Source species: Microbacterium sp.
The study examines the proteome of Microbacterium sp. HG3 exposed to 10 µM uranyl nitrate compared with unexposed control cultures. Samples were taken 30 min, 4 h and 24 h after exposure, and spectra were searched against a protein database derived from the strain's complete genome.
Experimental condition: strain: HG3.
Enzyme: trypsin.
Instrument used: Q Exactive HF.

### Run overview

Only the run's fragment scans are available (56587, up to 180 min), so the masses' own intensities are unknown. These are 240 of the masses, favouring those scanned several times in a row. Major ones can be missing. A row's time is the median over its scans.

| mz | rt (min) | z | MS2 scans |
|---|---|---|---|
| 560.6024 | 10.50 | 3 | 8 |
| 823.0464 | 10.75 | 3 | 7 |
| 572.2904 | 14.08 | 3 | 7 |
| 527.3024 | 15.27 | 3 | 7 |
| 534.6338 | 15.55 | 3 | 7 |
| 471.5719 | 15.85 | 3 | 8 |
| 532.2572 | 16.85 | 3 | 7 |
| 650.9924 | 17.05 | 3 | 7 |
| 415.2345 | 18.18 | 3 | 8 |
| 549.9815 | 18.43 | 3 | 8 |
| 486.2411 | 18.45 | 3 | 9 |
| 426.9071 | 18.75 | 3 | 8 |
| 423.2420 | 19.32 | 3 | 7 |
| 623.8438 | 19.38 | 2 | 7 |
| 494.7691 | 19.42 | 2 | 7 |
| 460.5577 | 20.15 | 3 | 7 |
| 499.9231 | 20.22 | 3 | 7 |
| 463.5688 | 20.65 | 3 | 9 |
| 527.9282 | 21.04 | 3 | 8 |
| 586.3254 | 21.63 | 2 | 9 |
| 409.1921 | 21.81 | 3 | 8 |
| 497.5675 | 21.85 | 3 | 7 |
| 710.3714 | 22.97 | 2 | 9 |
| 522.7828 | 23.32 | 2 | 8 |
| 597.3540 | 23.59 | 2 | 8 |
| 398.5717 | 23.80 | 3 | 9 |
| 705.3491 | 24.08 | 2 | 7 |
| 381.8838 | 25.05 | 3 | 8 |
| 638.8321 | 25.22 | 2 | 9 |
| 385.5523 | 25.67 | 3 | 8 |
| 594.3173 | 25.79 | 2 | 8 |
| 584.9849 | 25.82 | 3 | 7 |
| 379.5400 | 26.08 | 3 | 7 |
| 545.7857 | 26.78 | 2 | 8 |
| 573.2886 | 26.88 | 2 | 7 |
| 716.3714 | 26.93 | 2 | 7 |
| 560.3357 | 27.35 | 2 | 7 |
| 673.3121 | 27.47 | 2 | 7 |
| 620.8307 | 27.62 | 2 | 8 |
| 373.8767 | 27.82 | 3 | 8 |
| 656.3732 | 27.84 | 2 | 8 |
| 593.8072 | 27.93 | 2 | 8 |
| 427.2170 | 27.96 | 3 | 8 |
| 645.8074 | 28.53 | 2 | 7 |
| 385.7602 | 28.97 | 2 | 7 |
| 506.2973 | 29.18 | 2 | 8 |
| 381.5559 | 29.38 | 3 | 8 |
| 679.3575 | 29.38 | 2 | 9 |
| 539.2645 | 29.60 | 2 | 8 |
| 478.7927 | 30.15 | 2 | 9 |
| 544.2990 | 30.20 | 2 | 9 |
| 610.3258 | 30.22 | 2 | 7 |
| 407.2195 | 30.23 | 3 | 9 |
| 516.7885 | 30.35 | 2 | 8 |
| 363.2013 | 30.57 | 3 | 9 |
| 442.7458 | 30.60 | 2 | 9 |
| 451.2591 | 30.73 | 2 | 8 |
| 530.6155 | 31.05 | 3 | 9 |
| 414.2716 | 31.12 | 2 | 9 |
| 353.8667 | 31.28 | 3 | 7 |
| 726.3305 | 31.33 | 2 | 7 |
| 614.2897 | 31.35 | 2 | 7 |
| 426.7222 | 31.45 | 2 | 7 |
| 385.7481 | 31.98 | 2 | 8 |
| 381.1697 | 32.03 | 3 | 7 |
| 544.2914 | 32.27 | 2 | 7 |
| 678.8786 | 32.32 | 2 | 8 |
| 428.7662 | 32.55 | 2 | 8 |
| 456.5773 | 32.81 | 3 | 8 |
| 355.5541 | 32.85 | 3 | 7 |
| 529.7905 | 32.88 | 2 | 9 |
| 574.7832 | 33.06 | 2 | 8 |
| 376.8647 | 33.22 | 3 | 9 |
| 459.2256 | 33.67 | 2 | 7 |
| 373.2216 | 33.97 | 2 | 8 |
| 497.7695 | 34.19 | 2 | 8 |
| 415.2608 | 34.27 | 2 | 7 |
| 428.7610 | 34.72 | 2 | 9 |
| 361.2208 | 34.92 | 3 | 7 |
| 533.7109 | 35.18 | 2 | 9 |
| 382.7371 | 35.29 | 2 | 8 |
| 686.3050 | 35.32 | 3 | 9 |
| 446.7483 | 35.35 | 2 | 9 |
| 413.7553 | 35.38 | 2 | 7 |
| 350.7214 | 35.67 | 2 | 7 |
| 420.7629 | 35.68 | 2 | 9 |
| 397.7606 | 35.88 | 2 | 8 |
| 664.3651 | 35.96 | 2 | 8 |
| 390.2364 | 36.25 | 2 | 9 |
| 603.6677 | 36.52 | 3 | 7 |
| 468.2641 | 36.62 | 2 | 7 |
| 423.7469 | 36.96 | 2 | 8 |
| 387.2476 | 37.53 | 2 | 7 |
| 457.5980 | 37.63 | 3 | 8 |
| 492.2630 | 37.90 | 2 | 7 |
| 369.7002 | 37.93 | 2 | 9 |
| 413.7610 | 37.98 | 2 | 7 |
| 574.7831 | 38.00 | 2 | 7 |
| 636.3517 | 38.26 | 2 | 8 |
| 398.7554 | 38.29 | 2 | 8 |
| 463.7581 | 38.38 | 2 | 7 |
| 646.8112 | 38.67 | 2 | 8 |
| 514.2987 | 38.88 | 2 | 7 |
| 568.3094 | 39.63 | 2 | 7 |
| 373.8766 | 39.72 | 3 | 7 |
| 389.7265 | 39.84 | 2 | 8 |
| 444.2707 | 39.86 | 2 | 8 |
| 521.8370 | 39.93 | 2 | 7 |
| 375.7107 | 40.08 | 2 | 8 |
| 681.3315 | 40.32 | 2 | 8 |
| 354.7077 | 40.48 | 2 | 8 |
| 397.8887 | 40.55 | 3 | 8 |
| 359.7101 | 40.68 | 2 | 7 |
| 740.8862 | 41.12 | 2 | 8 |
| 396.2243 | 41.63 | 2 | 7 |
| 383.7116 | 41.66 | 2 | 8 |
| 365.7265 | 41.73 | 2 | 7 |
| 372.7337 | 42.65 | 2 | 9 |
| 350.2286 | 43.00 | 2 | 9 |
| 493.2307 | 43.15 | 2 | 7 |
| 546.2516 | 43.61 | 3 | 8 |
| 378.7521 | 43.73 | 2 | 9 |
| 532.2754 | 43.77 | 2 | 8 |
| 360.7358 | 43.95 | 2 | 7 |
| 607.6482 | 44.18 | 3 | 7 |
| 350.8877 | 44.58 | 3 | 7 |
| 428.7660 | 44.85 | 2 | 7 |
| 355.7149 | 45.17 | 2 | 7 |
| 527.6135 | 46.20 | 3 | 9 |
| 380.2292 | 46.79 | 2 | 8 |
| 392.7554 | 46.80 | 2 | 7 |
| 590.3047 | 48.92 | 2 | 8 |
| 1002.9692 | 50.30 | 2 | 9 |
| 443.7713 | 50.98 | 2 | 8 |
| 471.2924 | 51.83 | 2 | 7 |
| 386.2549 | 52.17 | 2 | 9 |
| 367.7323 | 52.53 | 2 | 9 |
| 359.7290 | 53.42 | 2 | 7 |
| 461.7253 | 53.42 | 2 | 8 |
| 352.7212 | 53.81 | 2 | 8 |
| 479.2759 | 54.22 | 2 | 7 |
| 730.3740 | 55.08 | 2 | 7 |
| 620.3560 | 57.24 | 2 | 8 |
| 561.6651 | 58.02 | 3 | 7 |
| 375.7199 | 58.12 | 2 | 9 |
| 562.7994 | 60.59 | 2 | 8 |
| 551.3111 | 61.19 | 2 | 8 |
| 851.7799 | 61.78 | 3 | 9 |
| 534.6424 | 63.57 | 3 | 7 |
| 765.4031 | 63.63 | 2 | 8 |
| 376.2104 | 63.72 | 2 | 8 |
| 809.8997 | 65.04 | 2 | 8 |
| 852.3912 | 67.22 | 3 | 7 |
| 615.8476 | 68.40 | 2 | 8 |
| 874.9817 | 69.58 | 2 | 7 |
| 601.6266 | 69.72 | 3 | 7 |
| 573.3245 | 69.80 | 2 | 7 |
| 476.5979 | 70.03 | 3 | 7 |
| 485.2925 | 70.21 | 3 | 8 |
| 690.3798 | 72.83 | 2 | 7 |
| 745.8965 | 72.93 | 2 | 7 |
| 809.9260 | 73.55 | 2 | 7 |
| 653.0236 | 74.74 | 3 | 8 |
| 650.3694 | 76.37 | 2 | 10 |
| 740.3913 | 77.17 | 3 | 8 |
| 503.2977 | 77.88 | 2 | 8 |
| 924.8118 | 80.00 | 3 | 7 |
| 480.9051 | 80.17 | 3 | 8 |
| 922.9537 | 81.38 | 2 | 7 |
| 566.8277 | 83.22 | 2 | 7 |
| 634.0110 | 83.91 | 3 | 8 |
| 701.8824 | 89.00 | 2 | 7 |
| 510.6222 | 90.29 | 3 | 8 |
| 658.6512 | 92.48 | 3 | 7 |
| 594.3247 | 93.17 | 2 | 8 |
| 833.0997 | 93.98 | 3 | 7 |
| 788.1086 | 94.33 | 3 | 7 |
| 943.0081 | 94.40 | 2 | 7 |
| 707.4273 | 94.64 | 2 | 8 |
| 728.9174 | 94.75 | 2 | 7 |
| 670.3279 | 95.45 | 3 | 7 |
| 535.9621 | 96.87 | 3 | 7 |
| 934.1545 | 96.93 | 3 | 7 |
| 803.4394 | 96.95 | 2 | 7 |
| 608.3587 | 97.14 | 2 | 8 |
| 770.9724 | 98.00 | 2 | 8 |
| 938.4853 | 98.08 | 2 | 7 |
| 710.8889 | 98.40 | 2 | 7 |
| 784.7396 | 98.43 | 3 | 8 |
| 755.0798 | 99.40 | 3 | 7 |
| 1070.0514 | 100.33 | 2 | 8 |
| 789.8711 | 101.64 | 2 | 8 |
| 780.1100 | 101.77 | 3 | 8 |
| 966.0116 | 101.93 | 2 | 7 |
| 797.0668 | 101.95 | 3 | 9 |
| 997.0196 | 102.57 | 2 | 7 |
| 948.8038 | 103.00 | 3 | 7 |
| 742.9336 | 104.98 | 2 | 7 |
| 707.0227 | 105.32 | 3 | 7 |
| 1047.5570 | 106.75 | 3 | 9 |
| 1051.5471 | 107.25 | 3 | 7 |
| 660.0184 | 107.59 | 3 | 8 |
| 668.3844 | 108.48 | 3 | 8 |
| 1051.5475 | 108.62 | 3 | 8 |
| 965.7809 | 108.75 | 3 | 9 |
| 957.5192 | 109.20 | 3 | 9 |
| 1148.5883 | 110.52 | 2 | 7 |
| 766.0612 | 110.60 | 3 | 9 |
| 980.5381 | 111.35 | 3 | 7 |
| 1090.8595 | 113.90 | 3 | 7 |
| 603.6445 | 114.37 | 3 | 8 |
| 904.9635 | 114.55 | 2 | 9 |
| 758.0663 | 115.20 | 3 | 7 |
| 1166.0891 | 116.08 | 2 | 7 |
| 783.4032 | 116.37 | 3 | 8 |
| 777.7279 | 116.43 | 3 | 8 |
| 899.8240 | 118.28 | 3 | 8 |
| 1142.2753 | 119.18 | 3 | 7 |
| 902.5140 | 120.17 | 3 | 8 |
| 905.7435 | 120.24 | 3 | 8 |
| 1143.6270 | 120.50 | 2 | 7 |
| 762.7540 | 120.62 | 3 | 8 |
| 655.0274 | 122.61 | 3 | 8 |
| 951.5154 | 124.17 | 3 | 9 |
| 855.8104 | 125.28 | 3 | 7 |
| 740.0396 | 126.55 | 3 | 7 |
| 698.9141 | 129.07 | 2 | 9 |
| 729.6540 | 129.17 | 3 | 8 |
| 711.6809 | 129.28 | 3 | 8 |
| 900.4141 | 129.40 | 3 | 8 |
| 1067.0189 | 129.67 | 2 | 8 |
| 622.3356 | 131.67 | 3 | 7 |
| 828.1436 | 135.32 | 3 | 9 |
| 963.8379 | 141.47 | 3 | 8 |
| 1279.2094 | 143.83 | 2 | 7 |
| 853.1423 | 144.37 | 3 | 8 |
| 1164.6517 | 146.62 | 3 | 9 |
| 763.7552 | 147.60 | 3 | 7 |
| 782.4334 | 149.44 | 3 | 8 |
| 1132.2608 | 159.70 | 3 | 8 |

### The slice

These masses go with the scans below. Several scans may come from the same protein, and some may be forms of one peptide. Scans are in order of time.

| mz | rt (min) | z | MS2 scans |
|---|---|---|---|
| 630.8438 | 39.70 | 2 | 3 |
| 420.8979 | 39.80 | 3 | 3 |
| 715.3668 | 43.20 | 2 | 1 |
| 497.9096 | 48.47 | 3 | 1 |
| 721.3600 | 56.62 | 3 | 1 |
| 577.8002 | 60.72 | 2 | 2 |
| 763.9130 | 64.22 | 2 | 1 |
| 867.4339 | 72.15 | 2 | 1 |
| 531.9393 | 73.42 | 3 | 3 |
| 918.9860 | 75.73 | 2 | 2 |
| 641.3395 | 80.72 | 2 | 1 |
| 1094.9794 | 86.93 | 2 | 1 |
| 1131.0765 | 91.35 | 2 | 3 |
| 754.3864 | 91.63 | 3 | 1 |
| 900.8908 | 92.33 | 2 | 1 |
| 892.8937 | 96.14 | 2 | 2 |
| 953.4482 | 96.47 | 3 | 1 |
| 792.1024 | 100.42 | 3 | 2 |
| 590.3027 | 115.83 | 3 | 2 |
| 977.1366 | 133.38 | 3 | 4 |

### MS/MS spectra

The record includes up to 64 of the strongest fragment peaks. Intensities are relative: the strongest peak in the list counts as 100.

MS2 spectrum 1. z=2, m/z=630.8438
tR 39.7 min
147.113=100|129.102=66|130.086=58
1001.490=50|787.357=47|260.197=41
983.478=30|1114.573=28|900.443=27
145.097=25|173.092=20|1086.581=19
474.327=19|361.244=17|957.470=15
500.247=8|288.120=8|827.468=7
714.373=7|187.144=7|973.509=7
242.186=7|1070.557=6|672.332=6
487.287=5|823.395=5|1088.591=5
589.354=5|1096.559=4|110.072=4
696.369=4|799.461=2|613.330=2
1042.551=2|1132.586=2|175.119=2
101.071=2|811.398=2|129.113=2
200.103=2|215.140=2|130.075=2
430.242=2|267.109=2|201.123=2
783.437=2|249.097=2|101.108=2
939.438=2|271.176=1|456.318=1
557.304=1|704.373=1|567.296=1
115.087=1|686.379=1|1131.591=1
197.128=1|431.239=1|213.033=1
Rank 1: TADLRDDITLK [high, 99%]
Protein: Type I glutamate--ammonia ligase (glnA, A0ACD4BAB0, Microbacterium maritypicum)
Matched peaks:
| m/z | ion |
|---|---|
| 101.108 | imm. K |
| 129.102 | y1-H2O |
| 129.113 | imm. R |
| 130.086 | y1-NH3 |
| 145.097 | a2 |
| 147.113 | y1 |
| 173.092 | b2 |
| 187.144 | IT-CO internal |
| 197.128 | IT-H2O internal |
| 215.140 | IT internal |
| 242.186 | y2-H2O |
| 260.197 | y2 |
| 288.120 | b3 |
| 361.244 | y3 |
| 456.318 | y4-H2O |
| 474.327 | y4 |
| 487.287 | y8^2+ |
| 500.247 | DLRD internal |
| 557.304 | b5 |
| 589.354 | y5 |
| 672.332 | b6 |
| 787.357 | b7 |
| 900.443 | b8 |
| 983.478 | b9-H2O |
| 1001.490 | b9 |
| 1086.581 | a10 |
| 1088.591 | y9 |
| 1096.559 | b10-H2O |
| 1114.573 | b10 |

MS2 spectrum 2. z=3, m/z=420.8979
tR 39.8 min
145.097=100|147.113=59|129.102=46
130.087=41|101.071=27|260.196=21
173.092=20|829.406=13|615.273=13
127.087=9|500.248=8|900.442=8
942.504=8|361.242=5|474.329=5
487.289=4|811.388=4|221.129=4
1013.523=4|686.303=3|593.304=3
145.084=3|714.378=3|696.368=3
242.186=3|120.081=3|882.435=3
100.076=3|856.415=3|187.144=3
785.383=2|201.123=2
Same neutral mass as scan 1, at another charge and at about the same time. Recurring here: that scan's b2, b8, y1, y2, y3, y4 and y8^2+.
Rank 1: TADLRDDITLK [high, 99%]
Protein: Type I glutamate--ammonia ligase (glnA, A0ACD4BAB0, Microbacterium maritypicum)
Matched peaks:
| m/z | ion |
|---|---|
| 129.102 | y1-H2O |
| 130.087 | y1-NH3 |
| 145.097 | a2 |
| 147.113 | y1 |
| 173.092 | b2 |
| 242.186 | y2-H2O |
| 260.196 | y2 |
| 361.242 | y3 |
| 474.329 | y4 |
| 487.289 | y8^2+ |
| 500.248 | DLRD internal |
| 882.435 | b8-H2O |
| 900.442 | b8 |

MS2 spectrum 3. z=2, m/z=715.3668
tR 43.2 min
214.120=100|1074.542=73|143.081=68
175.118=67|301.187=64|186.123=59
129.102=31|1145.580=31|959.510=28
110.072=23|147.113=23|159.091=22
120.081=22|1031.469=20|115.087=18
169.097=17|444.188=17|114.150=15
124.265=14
Rank 1: AAAAADASGVEIIDR [fairly high, 90%]
Matched peaks:
| m/z | ion |
|---|---|
| 115.087 | a2 |
| 143.081 | b2 |
| 175.118 | y1 |
| 186.123 | a3 |
| 214.120 | b3 |
| 959.510 | y9 |
| 1074.542 | y10 |
| 1145.580 | y11 |

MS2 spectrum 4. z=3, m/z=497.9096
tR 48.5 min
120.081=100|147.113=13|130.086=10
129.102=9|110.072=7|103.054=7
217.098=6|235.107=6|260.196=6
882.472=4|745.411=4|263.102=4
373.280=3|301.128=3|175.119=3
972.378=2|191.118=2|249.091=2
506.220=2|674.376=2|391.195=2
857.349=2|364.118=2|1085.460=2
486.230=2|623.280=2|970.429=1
Rank 1: FDTM[+15.9949]VHAADDILK [high, 99%]
Protein: Type I glutamate--ammonia ligase (glnA, A0ACD4BAB0, Microbacterium maritypicum)
Matched peaks:
| m/z | ion |
|---|---|
| 110.072 | imm. H |
| 120.081 | imm. F |
| 129.102 | y1-H2O |
| 130.086 | y1-NH3 |
| 147.113 | y1 |
| 235.107 | a2 |
| 249.091 | TM[+15.9949] internal |
| 260.196 | y2 |
| 263.102 | b2 |
| 364.118 | DTM[+15.9949] internal |
| 373.280 | y3 |
| 674.376 | y6 |
| 745.411 | y7 |
| 882.472 | y8 |

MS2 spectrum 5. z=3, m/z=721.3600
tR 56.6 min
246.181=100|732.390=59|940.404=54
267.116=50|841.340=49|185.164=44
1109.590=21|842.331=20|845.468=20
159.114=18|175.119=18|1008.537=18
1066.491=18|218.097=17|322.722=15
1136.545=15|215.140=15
Rank 1: M[+15.9949]FKDSSEVLTYIKENDVK [fairly high, 90%]
Protein: Type I glutamate--ammonia ligase (glnA, A0ACD4BAB0, Microbacterium maritypicum)
Matched peaks:
| m/z | ion |
|---|---|
| 215.140 | LT internal |
| 246.181 | y2 |
| 267.116 | a2 |
| 732.390 | y6 |
| 841.340 | b7 |
| 845.468 | y7 |
| 940.404 | b8 |
| 1008.537 | y8 |
| 1109.590 | y9 |

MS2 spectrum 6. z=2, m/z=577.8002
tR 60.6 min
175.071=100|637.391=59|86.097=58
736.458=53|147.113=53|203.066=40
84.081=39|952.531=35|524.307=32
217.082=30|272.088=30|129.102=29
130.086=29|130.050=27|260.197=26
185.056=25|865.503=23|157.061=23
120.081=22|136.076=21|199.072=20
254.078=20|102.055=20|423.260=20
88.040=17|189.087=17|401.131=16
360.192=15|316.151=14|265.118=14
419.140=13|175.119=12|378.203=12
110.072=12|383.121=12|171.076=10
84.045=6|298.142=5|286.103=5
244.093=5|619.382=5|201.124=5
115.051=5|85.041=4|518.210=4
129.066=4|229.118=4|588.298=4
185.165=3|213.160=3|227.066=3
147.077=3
Rank 1: DSSEVLTYIK [high, 99%]
Protein: Type I glutamate--ammonia ligase (glnA, A0ACD4BAB0, Microbacterium maritypicum)
Matched peaks:
| m/z | ion |
|---|---|
| 84.045 | imm. E-H2O |
| 84.081 | imm. K-NH3 |
| 86.097 | imm. L/I |
| 88.040 | a1 |
| 102.055 | imm. E |
| 129.102 | y1-H2O |
| 130.086 | y1-NH3 |
| 136.076 | imm. Y |
| 147.113 | y1 |
| 175.071 | a2 |
| 185.056 | b2-H2O |
| 185.165 | VL-CO internal |
| 189.087 | SE-CO internal |
| 199.072 | SE-H2O internal |
| 201.124 | EV-CO internal |
| 203.066 | b2 |
| 213.160 | VL internal |
| 217.082 | SE internal |
| 229.118 | EV internal |
| 260.197 | y2 |
| 265.118 | TY internal |
| 272.088 | b3-H2O |
| 298.142 | SEV-H2O internal |
| 316.151 | SEV internal |
| 360.192 | LTY-H2O internal |
| 378.203 | LTY internal |
| 401.131 | b4-H2O |
| 419.140 | b4 |
| 423.260 | y3 |
| 518.210 | b5 |
| 524.307 | y4 |
| 619.382 | y5-H2O |
| 637.391 | y5 |
| 736.458 | y6 |
| 865.503 | y7 |
| 952.531 | y8 |

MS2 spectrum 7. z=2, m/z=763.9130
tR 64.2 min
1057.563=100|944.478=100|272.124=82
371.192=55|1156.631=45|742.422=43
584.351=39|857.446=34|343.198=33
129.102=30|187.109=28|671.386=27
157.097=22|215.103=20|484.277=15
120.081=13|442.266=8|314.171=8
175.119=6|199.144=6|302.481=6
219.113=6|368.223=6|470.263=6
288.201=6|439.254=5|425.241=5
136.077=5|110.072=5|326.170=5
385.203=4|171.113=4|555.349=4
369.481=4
Rank 1: GVDVVLSDASPAQLR [high, 99%]
Matched peaks:
| m/z | ion |
|---|---|
| 129.102 | a2 |
| 157.097 | b2 |
| 175.119 | y1 |
| 187.109 | VD-CO internal |
| 199.144 | VV internal |
| 215.103 | VD internal |
| 272.124 | b3 |
| 288.201 | y2 |
| 314.171 | VDV internal |
| 343.198 | a4 |
| 371.192 | b4 |
| 442.266 | a5 |
| 470.263 | b5 |
| 584.351 | y5 |
| 671.386 | y6 |
| 742.422 | y7 |
| 857.446 | y8 |
| 944.478 | y9 |
| 1057.563 | y10 |
| 1156.631 | y11 |

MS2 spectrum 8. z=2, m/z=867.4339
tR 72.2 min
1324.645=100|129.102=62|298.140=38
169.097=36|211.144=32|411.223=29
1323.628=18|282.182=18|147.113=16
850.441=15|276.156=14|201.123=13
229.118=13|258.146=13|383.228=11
Rank 1: LPAEPGGQIYGVRFDD [low, 60%]
Matched peaks:
| m/z | ion |
|---|---|
| 211.144 | b2 |
| 282.182 | b3 |
| 298.140 | PAE internal |
| 383.228 | a4 |
| 411.223 | b4 |
| 1323.628 | y12 |

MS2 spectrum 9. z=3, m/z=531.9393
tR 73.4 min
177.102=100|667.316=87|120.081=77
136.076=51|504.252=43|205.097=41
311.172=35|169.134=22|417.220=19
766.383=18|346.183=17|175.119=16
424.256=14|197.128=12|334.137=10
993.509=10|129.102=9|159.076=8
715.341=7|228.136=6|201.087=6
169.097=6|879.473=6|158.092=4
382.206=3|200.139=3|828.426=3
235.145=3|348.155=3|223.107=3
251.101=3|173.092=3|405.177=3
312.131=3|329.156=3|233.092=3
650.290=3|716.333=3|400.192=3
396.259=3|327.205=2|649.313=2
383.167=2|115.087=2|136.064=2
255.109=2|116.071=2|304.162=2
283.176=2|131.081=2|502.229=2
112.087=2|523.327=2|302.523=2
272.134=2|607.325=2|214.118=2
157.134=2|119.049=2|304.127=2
Rank 1: GFEAPVNLVYSAGNR [high, 99%]
Protein: Type I glutamate--ammonia ligase (glnA, A0ACD4BAB0, Microbacterium maritypicum)
Matched peaks:
| m/z | ion |
|---|---|
| 112.087 | imm. R-NH3 |
| 120.081 | imm. F |
| 131.081 | SA-CO internal |
| 136.076 | imm. Y |
| 158.092 | y1-NH3 |
| 159.076 | SA internal |
| 169.097 | AP internal |
| 169.134 | PV-CO internal |
| 173.092 | EA-CO internal |
| 175.119 | y1 |
| 177.102 | a2 |
| 197.128 | PV internal |
| 200.139 | NL-CO internal |
| 201.087 | EA internal |
| 205.097 | b2 |
| 214.118 | VN internal |
| 223.107 | YS-CO internal |
| 228.136 | NL internal |
| 233.092 | YS-H2O internal |
| 251.101 | YS internal |
| 272.134 | y2-NH3 |
| 311.172 | PVN internal |
| 327.205 | VNL internal |
| 329.156 | y3-NH3 |
| 334.137 | b3 |
| 346.183 | y3 |
| 348.155 | FEA internal |
| 382.206 | APVN internal |
| 400.192 | y4-NH3 |
| 405.177 | b4 |
| 417.220 | y4 |
| 424.256 | PVNL internal |
| 502.229 | b5 |
| 504.252 | y5 |
| 523.327 | PVNLV internal |
| 650.290 | y6-NH3 |
| 667.316 | y6 |
| 715.341 | b7 |
| 766.383 | y7 |
| 828.426 | b8 |
| 879.473 | y8 |
| 993.509 | y9 |

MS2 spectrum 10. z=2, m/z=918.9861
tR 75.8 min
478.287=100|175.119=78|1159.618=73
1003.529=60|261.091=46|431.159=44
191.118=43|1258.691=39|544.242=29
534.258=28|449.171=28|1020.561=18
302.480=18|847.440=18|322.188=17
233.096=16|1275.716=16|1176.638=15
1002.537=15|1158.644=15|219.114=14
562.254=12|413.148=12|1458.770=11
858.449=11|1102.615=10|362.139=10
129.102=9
Rank 1: METSIVGVGVGITDRFR [high, 99%]
Protein: Ribosome hibernation promoting factor (raiA, A0AAD3X458, Microbacterium maritypicum)
Matched peaks:
| m/z | ion |
|---|---|
| 175.119 | y1 |
| 233.096 | a2 |
| 261.091 | b2 |
| 322.188 | y2 |
| 362.139 | b3 |
| 431.159 | b4-H2O |
| 449.171 | b4 |
| 478.287 | y3 |
| 534.258 | a5 |
| 544.242 | b5-H2O |
| 562.254 | b5 |
| 847.440 | y7-NH3 |
| 1002.537 | y9-H2O |
| 1003.529 | y9-NH3 |
| 1020.561 | y9 |
| 1158.644 | y11-H2O |
| 1159.618 | y11-NH3 |
| 1176.638 | y11 |
| 1258.691 | y12-NH3 |
| 1275.716 | y12 |

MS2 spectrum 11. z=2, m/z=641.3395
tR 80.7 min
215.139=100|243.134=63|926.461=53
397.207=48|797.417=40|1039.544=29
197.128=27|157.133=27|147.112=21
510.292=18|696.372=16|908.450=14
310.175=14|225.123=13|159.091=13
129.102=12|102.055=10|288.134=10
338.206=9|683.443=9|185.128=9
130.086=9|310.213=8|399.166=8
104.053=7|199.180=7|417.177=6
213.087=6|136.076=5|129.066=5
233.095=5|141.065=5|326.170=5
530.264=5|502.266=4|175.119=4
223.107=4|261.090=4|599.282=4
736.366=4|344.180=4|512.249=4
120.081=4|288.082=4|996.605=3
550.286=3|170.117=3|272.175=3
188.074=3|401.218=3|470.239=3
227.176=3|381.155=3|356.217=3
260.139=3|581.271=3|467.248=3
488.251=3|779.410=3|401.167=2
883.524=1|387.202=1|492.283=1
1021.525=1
Rank 1: ELIETWISYK [high, 99%]
Protein: Type I glutamate--ammonia ligase (glnA, A0ACD4BAB0, Microbacterium maritypicum)
Matched peaks:
| m/z | ion |
|---|---|
| 102.055 | a1 |
| 129.102 | y1-H2O |
| 130.086 | y1-NH3 |
| 136.076 | imm. Y |
| 147.112 | y1 |
| 159.091 | imm. W |
| 199.180 | LI-CO internal |
| 215.139 | a2 |
| 225.123 | b2-H2O |
| 227.176 | LI internal |
| 243.134 | b2 |
| 260.139 | TW-CO internal |
| 288.134 | TW internal |
| 310.175 | y2 |
| 326.170 | IET-H2O internal |
| 338.206 | b3-H2O |
| 344.180 | IET internal |
| 356.217 | b3 |
| 387.202 | WIS internal |
| 397.207 | y3 |
| 399.166 | ETW-H2O internal |
| 401.218 | TWI internal |
| 417.177 | ETW internal |
| 467.248 | b4-H2O |
| 488.251 | TWIS internal |
| 492.283 | y4-H2O |
| 510.292 | y4 |
| 530.264 | IETW internal |
| 696.372 | y5 |
| 779.410 | y6-H2O |
| 797.417 | y6 |
| 908.450 | y7-H2O |
| 926.461 | y7 |
| 1021.525 | y8-H2O |
| 1039.544 | y8 |

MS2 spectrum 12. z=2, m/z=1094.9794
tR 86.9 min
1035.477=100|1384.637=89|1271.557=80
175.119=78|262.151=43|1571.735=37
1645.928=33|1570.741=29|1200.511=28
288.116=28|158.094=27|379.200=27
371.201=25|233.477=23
Rank 1: TADMEAWLADSDYNQVTMK [fairly high, 90%]
Matched peaks:
| m/z | ion |
|---|---|
| 288.116 | b3 |
| 379.200 | y3 |
| 1200.511 | y10 |
| 1271.557 | y11 |
| 1384.637 | y12 |
| 1570.741 | y13 |
| 1571.735 | y13 isotope |

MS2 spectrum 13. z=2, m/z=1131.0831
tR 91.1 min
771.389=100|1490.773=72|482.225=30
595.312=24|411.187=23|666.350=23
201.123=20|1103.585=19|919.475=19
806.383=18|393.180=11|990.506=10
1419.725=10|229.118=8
Rank 1: KGWDYGVIALSTQAPPSEALAS [fairly high, 90%]
Protein: Ribosome hibernation promoting factor (raiA, A0AAD3X458, Microbacterium maritypicum)
Matched peaks:
| m/z | ion |
|---|---|
| 201.123 | LS internal |
| 411.187 | PPSE internal |
| 482.225 | PPSEA internal |
| 595.312 | PPSEAL internal |
| 771.389 | y8 |
| 806.383 | b7 |
| 919.475 | b8 |
| 990.506 | b9 |
| 1103.585 | b10 |
| 1419.725 | b13 |
| 1490.773 | b14 |

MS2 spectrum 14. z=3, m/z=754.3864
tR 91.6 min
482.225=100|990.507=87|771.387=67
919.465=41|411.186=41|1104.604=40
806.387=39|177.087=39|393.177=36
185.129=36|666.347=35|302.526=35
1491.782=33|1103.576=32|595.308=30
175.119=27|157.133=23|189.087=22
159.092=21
Same neutral mass as scan 13, at another charge. The peaks in common include scan 13's b7, b8, b9, b10 and y8.
Rank 1: KGWDYGVIALSTQAPPSEALAS [fairly high, 90%]
Protein: Ribosome hibernation promoting factor (raiA, A0AAD3X458, Microbacterium maritypicum)
Matched peaks:
| m/z | ion |
|---|---|
| 157.133 | IA-CO internal |
| 159.092 | imm. W |
| 177.087 | y2 |
| 185.129 | IA internal |
| 189.087 | ST internal |
| 411.186 | PPSE internal |
| 482.225 | PPSEA internal |
| 595.308 | PPSEAL internal |
| 771.387 | y8 |
| 806.387 | b7 |
| 919.465 | b8 |
| 990.507 | b9 |
| 1103.576 | b10 |

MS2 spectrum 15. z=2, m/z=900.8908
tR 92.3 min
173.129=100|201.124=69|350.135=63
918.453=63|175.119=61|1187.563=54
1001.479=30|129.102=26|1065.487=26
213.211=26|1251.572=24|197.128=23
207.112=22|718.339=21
Rank 1: SFDAEWM[+15.9949]TVEEAVDR [fairly high, 90%]
Protein: Ribosome hibernation promoting factor (raiA, A0AAD3X458, Microbacterium maritypicum)
Matched peaks:
| m/z | ion |
|---|---|
| 173.129 | TV-CO internal |
| 175.119 | y1 |
| 201.124 | TV internal |
| 207.112 | a2 |
| 350.135 | b3 |
| 718.339 | y6 |
| 918.453 | y8 |
| 1065.487 | y9 |
| 1187.563 | y10-CH4SO |
| 1251.572 | y10 |

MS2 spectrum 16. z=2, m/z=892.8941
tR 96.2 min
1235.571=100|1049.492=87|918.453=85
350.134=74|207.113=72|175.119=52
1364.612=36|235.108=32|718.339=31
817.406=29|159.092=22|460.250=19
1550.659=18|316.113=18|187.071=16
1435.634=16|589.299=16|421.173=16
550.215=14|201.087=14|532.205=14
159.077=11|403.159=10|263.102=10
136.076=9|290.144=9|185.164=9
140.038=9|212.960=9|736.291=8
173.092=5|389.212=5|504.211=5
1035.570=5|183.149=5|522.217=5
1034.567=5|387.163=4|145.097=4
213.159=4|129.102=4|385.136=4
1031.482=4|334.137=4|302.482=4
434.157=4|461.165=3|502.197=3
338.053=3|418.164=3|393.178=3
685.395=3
Against scan 15, this peptide measures about 15.99 Da lighter. Shared peaks include that scan's b3, y1, y6 and y8. Moved by the same mass: that scan's y9 to 1049.492, y10 to 1235.571.
Rank 1: SFDAEWMTVEEAVDR [high, 99%]
Protein: Ribosome hibernation promoting factor (raiA, A0AAD3X458, Microbacterium maritypicum)
Matched peaks:
| m/z | ion |
|---|---|
| 159.077 | DA-CO internal |
| 159.092 | imm. W |
| 173.092 | AE-CO internal |
| 175.119 | y1 |
| 187.071 | DA internal |
| 201.087 | AE internal |
| 207.113 | a2 |
| 235.108 | b2 |
| 263.102 | FD internal |
| 290.144 | y2 |
| 316.113 | DAE internal |
| 334.137 | FDA internal |
| 350.134 | b3 |
| 387.163 | AEW internal |
| 389.212 | y3 |
| 393.178 | a4 |
| 403.159 | b4-H2O |
| 421.173 | b4 |
| 460.250 | y4 |
| 522.217 | a5 |
| 532.205 | b5-H2O |
| 550.215 | b5 |
| 589.299 | y5 |
| 718.339 | y6 |
| 736.291 | b6 |
| 817.406 | y7 |
| 918.453 | y8 |
| 1031.482 | y9-H2O |
| 1049.492 | y9 |
| 1235.571 | y10 |
| 1364.612 | y11 |
| 1435.634 | y12 |
| 1550.659 | y13 |

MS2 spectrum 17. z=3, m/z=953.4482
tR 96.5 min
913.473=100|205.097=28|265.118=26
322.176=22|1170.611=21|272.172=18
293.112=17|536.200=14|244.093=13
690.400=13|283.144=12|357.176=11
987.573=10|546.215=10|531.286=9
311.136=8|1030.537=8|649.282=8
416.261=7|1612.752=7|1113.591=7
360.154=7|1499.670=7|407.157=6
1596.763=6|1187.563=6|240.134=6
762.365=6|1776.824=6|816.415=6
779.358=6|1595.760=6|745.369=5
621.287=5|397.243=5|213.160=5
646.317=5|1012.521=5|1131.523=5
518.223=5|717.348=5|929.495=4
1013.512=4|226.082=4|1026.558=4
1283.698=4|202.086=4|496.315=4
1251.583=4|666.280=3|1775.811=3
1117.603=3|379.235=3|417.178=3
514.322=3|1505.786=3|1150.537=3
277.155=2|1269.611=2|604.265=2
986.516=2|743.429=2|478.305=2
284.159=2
Rank 1: YENEILPM[+15.9949]AQRPHPFEYELYFGV [fairly high, 90%]
Protein: Type I glutamate--ammonia ligase (glnA, A0ACD4BAB0, Microbacterium maritypicum)
Matched peaks:
| m/z | ion |
|---|---|
| 265.118 | a2 |
| 293.112 | b2 |
| 322.176 | y3 |
| 357.176 | NEI internal |
| 407.157 | b3 |
| 536.200 | b4 |
| 621.287 | a5 |
| 649.282 | b5 |
| 666.280 | PFEYE internal |
| 762.365 | b6 |
| 779.358 | PFEYEL internal |
| 1187.563 | b19^2+ |
| 1595.760 | b13 |
| 1596.763 | b13 isotope |

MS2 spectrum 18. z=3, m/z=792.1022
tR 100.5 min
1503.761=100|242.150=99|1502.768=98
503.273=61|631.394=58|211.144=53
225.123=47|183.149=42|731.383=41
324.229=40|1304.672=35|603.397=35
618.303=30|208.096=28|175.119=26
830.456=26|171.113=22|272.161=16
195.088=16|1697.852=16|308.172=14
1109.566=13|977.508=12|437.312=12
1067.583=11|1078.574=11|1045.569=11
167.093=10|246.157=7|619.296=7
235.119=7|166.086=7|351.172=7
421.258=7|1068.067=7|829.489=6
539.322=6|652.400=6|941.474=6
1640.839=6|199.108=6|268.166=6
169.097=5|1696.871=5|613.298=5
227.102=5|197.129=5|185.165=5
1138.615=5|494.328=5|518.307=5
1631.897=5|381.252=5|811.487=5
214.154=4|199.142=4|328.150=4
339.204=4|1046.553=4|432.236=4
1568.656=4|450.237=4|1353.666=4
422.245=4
Rank 1: IQPLLIGHPTPETFVIDAWAR [high, 99%]
Matched peaks:
| m/z | ion |
|---|---|
| 167.093 | GH-CO internal |
| 171.113 | IG internal |
| 175.119 | y1 |
| 183.149 | PL-CO internal |
| 195.088 | GH internal |
| 199.108 | PT internal |
| 211.144 | PL internal |
| 214.154 | a2 |
| 225.123 | b2-NH3 |
| 227.102 | PE internal |
| 235.119 | HP internal |
| 242.150 | b2 |
| 246.157 | y2 |
| 308.172 | IGH internal |
| 324.229 | PLL internal |
| 328.150 | TPE internal |
| 339.204 | b3 |
| 421.258 | LIGH internal |
| 432.236 | y3 |
| 437.312 | PLLI internal |
| 503.273 | y4 |
| 618.303 | y5 |
| 631.394 | PLLIGH internal |
| 731.383 | y6 |
| 830.456 | y7 |
| 977.508 | y8 |
| 1078.574 | y9 |
| 1304.672 | y11 |
| 1502.768 | y13 |
| 1503.761 | y13 isotope |
| 1696.871 | y15 |

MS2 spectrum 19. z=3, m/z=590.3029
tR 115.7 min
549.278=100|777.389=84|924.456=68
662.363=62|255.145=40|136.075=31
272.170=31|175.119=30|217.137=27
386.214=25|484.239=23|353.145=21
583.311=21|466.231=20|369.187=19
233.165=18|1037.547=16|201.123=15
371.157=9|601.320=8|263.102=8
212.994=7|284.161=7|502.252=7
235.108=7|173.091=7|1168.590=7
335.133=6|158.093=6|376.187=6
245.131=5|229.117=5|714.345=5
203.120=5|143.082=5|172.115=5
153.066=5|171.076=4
Rank 1: EASTLVMLFDIYNPR [low, 50%]; or EASTLVMIFDIYNPR [low, 50%]
These differ only by I and L, which have the same mass.
Protein: Type I glutamate--ammonia ligase (glnA, A0ACD4BAB0, Microbacterium maritypicum)
Matched peaks, taking the likeliest candidate:
| m/z | ion |
|---|---|
| 136.075 | imm. Y |
| 158.093 | y1-NH3 |
| 173.091 | a2 |
| 175.119 | y1 |
| 201.123 | DI-CO internal |
| 217.137 | ML-CO internal |
| 229.117 | DI internal |
| 235.108 | FD-CO internal |
| 245.131 | ML internal |
| 255.145 | y2-NH3 |
| 263.102 | FD internal |
| 272.170 | y2 |
| 369.187 | y3-NH3 |
| 371.157 | b4-H2O |
| 376.187 | LFD internal |
| 386.214 | y3 |
| 484.239 | b5-H2O |
| 502.252 | b5 |
| 549.278 | y4 |
| 583.311 | b6-H2O |
| 601.320 | b6 |
| 662.363 | y5 |
| 714.345 | b7-H2O |
| 777.389 | y6 |
| 924.456 | y7 |
| 1037.547 | y8 |
| 1168.590 | y9 |

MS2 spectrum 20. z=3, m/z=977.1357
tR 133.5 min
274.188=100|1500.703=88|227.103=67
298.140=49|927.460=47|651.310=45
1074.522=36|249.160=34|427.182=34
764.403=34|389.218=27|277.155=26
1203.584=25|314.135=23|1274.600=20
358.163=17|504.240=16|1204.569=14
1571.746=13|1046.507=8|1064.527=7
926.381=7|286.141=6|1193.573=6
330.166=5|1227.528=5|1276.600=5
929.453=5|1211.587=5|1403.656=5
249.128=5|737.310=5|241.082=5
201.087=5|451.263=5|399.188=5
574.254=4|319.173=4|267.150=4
Rank 1: YLASTGIADTAFFAPEAEFYIFDDVR [high, 99%]
Protein: a variant or close relative of Type I glutamate--ammonia ligase (glnA, A0ACD4BAB0, Microbacterium maritypicum)
Matched peaks:
| m/z | ion |
|---|---|
| 201.087 | EA internal |
| 227.103 | PE internal |
| 249.160 | a2 |
| 274.188 | y2 |
| 277.155 | b2 |
| 298.140 | APE internal |
| 389.218 | y3 |
| 427.182 | PEAE internal |
| 504.240 | y4 |
| 574.254 | PEAEF internal |
| 651.310 | y5 |
| 737.310 | PEAEFY internal |
| 764.403 | y6 |
| 927.460 | y7 |
| 1046.507 | b11-H2O |
| 1064.527 | b11 |
| 1074.522 | y8 |
| 1193.573 | b12-H2O |
| 1203.584 | y9 |
| 1211.587 | b12 |
| 1274.600 | y10 |
| 1403.656 | y11 |
| 1500.703 | y12 |
| 1571.746 | y13 |

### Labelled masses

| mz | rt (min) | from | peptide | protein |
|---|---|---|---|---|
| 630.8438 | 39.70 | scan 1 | TADLRDDITLK | glnA |
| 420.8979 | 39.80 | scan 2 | TADLRDDITLK | glnA |
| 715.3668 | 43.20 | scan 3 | AAAAADASGVEIIDR | - |
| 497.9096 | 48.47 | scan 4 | FDTM[+15.9949]VHAADDILK | glnA |
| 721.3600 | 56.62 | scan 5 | M[+15.9949]FKDSSEVLTYIKENDVK | glnA |
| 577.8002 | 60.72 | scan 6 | DSSEVLTYIK | glnA |
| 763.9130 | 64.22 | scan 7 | GVDVVLSDASPAQLR | - |
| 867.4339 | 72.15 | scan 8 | LPAEPGGQIYGVRFDD (uncertain) | - |
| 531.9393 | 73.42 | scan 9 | GFEAPVNLVYSAGNR | glnA |
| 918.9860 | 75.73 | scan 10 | METSIVGVGVGITDRFR | raiA |
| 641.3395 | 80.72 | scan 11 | ELIETWISYK | glnA |
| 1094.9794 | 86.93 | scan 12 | TADMEAWLADSDYNQVTMK | - |
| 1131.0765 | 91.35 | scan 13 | KGWDYGVIALSTQAPPSEALAS | raiA |
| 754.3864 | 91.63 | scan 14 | KGWDYGVIALSTQAPPSEALAS | raiA |
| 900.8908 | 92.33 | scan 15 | SFDAEWM[+15.9949]TVEEAVDR | raiA |
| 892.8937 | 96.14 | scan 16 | SFDAEWMTVEEAVDR | raiA |
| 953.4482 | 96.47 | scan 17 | YENEILPM[+15.9949]AQRPHPFEYELYFGV | glnA |
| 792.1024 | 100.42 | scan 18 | IQPLLIGHPTPETFVIDAWAR | - |
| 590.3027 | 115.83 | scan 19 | EASTLVMLFDIYNPR (I or L uncertain) | glnA |
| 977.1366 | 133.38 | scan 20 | YLASTGIADTAFFAPEAEFYIFDDVR | a variant or close relative of glnA |

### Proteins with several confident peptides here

- Scans 1, 2, 4, 5, 6, 9, 11, 17, 19 and 20: 9 peptides of Type I glutamate--ammonia ligase (glnA, A0ACD4BAB0, Microbacterium maritypicum) or of its close relatives.
- Scans 10, 13, 14, 15 and 16: 3 peptides of Ribosome hibernation promoting factor (raiA, A0AAD3X458, Microbacterium maritypicum). These scans cover residues 1-17, 157-171 and 197-218 of its 218 residues.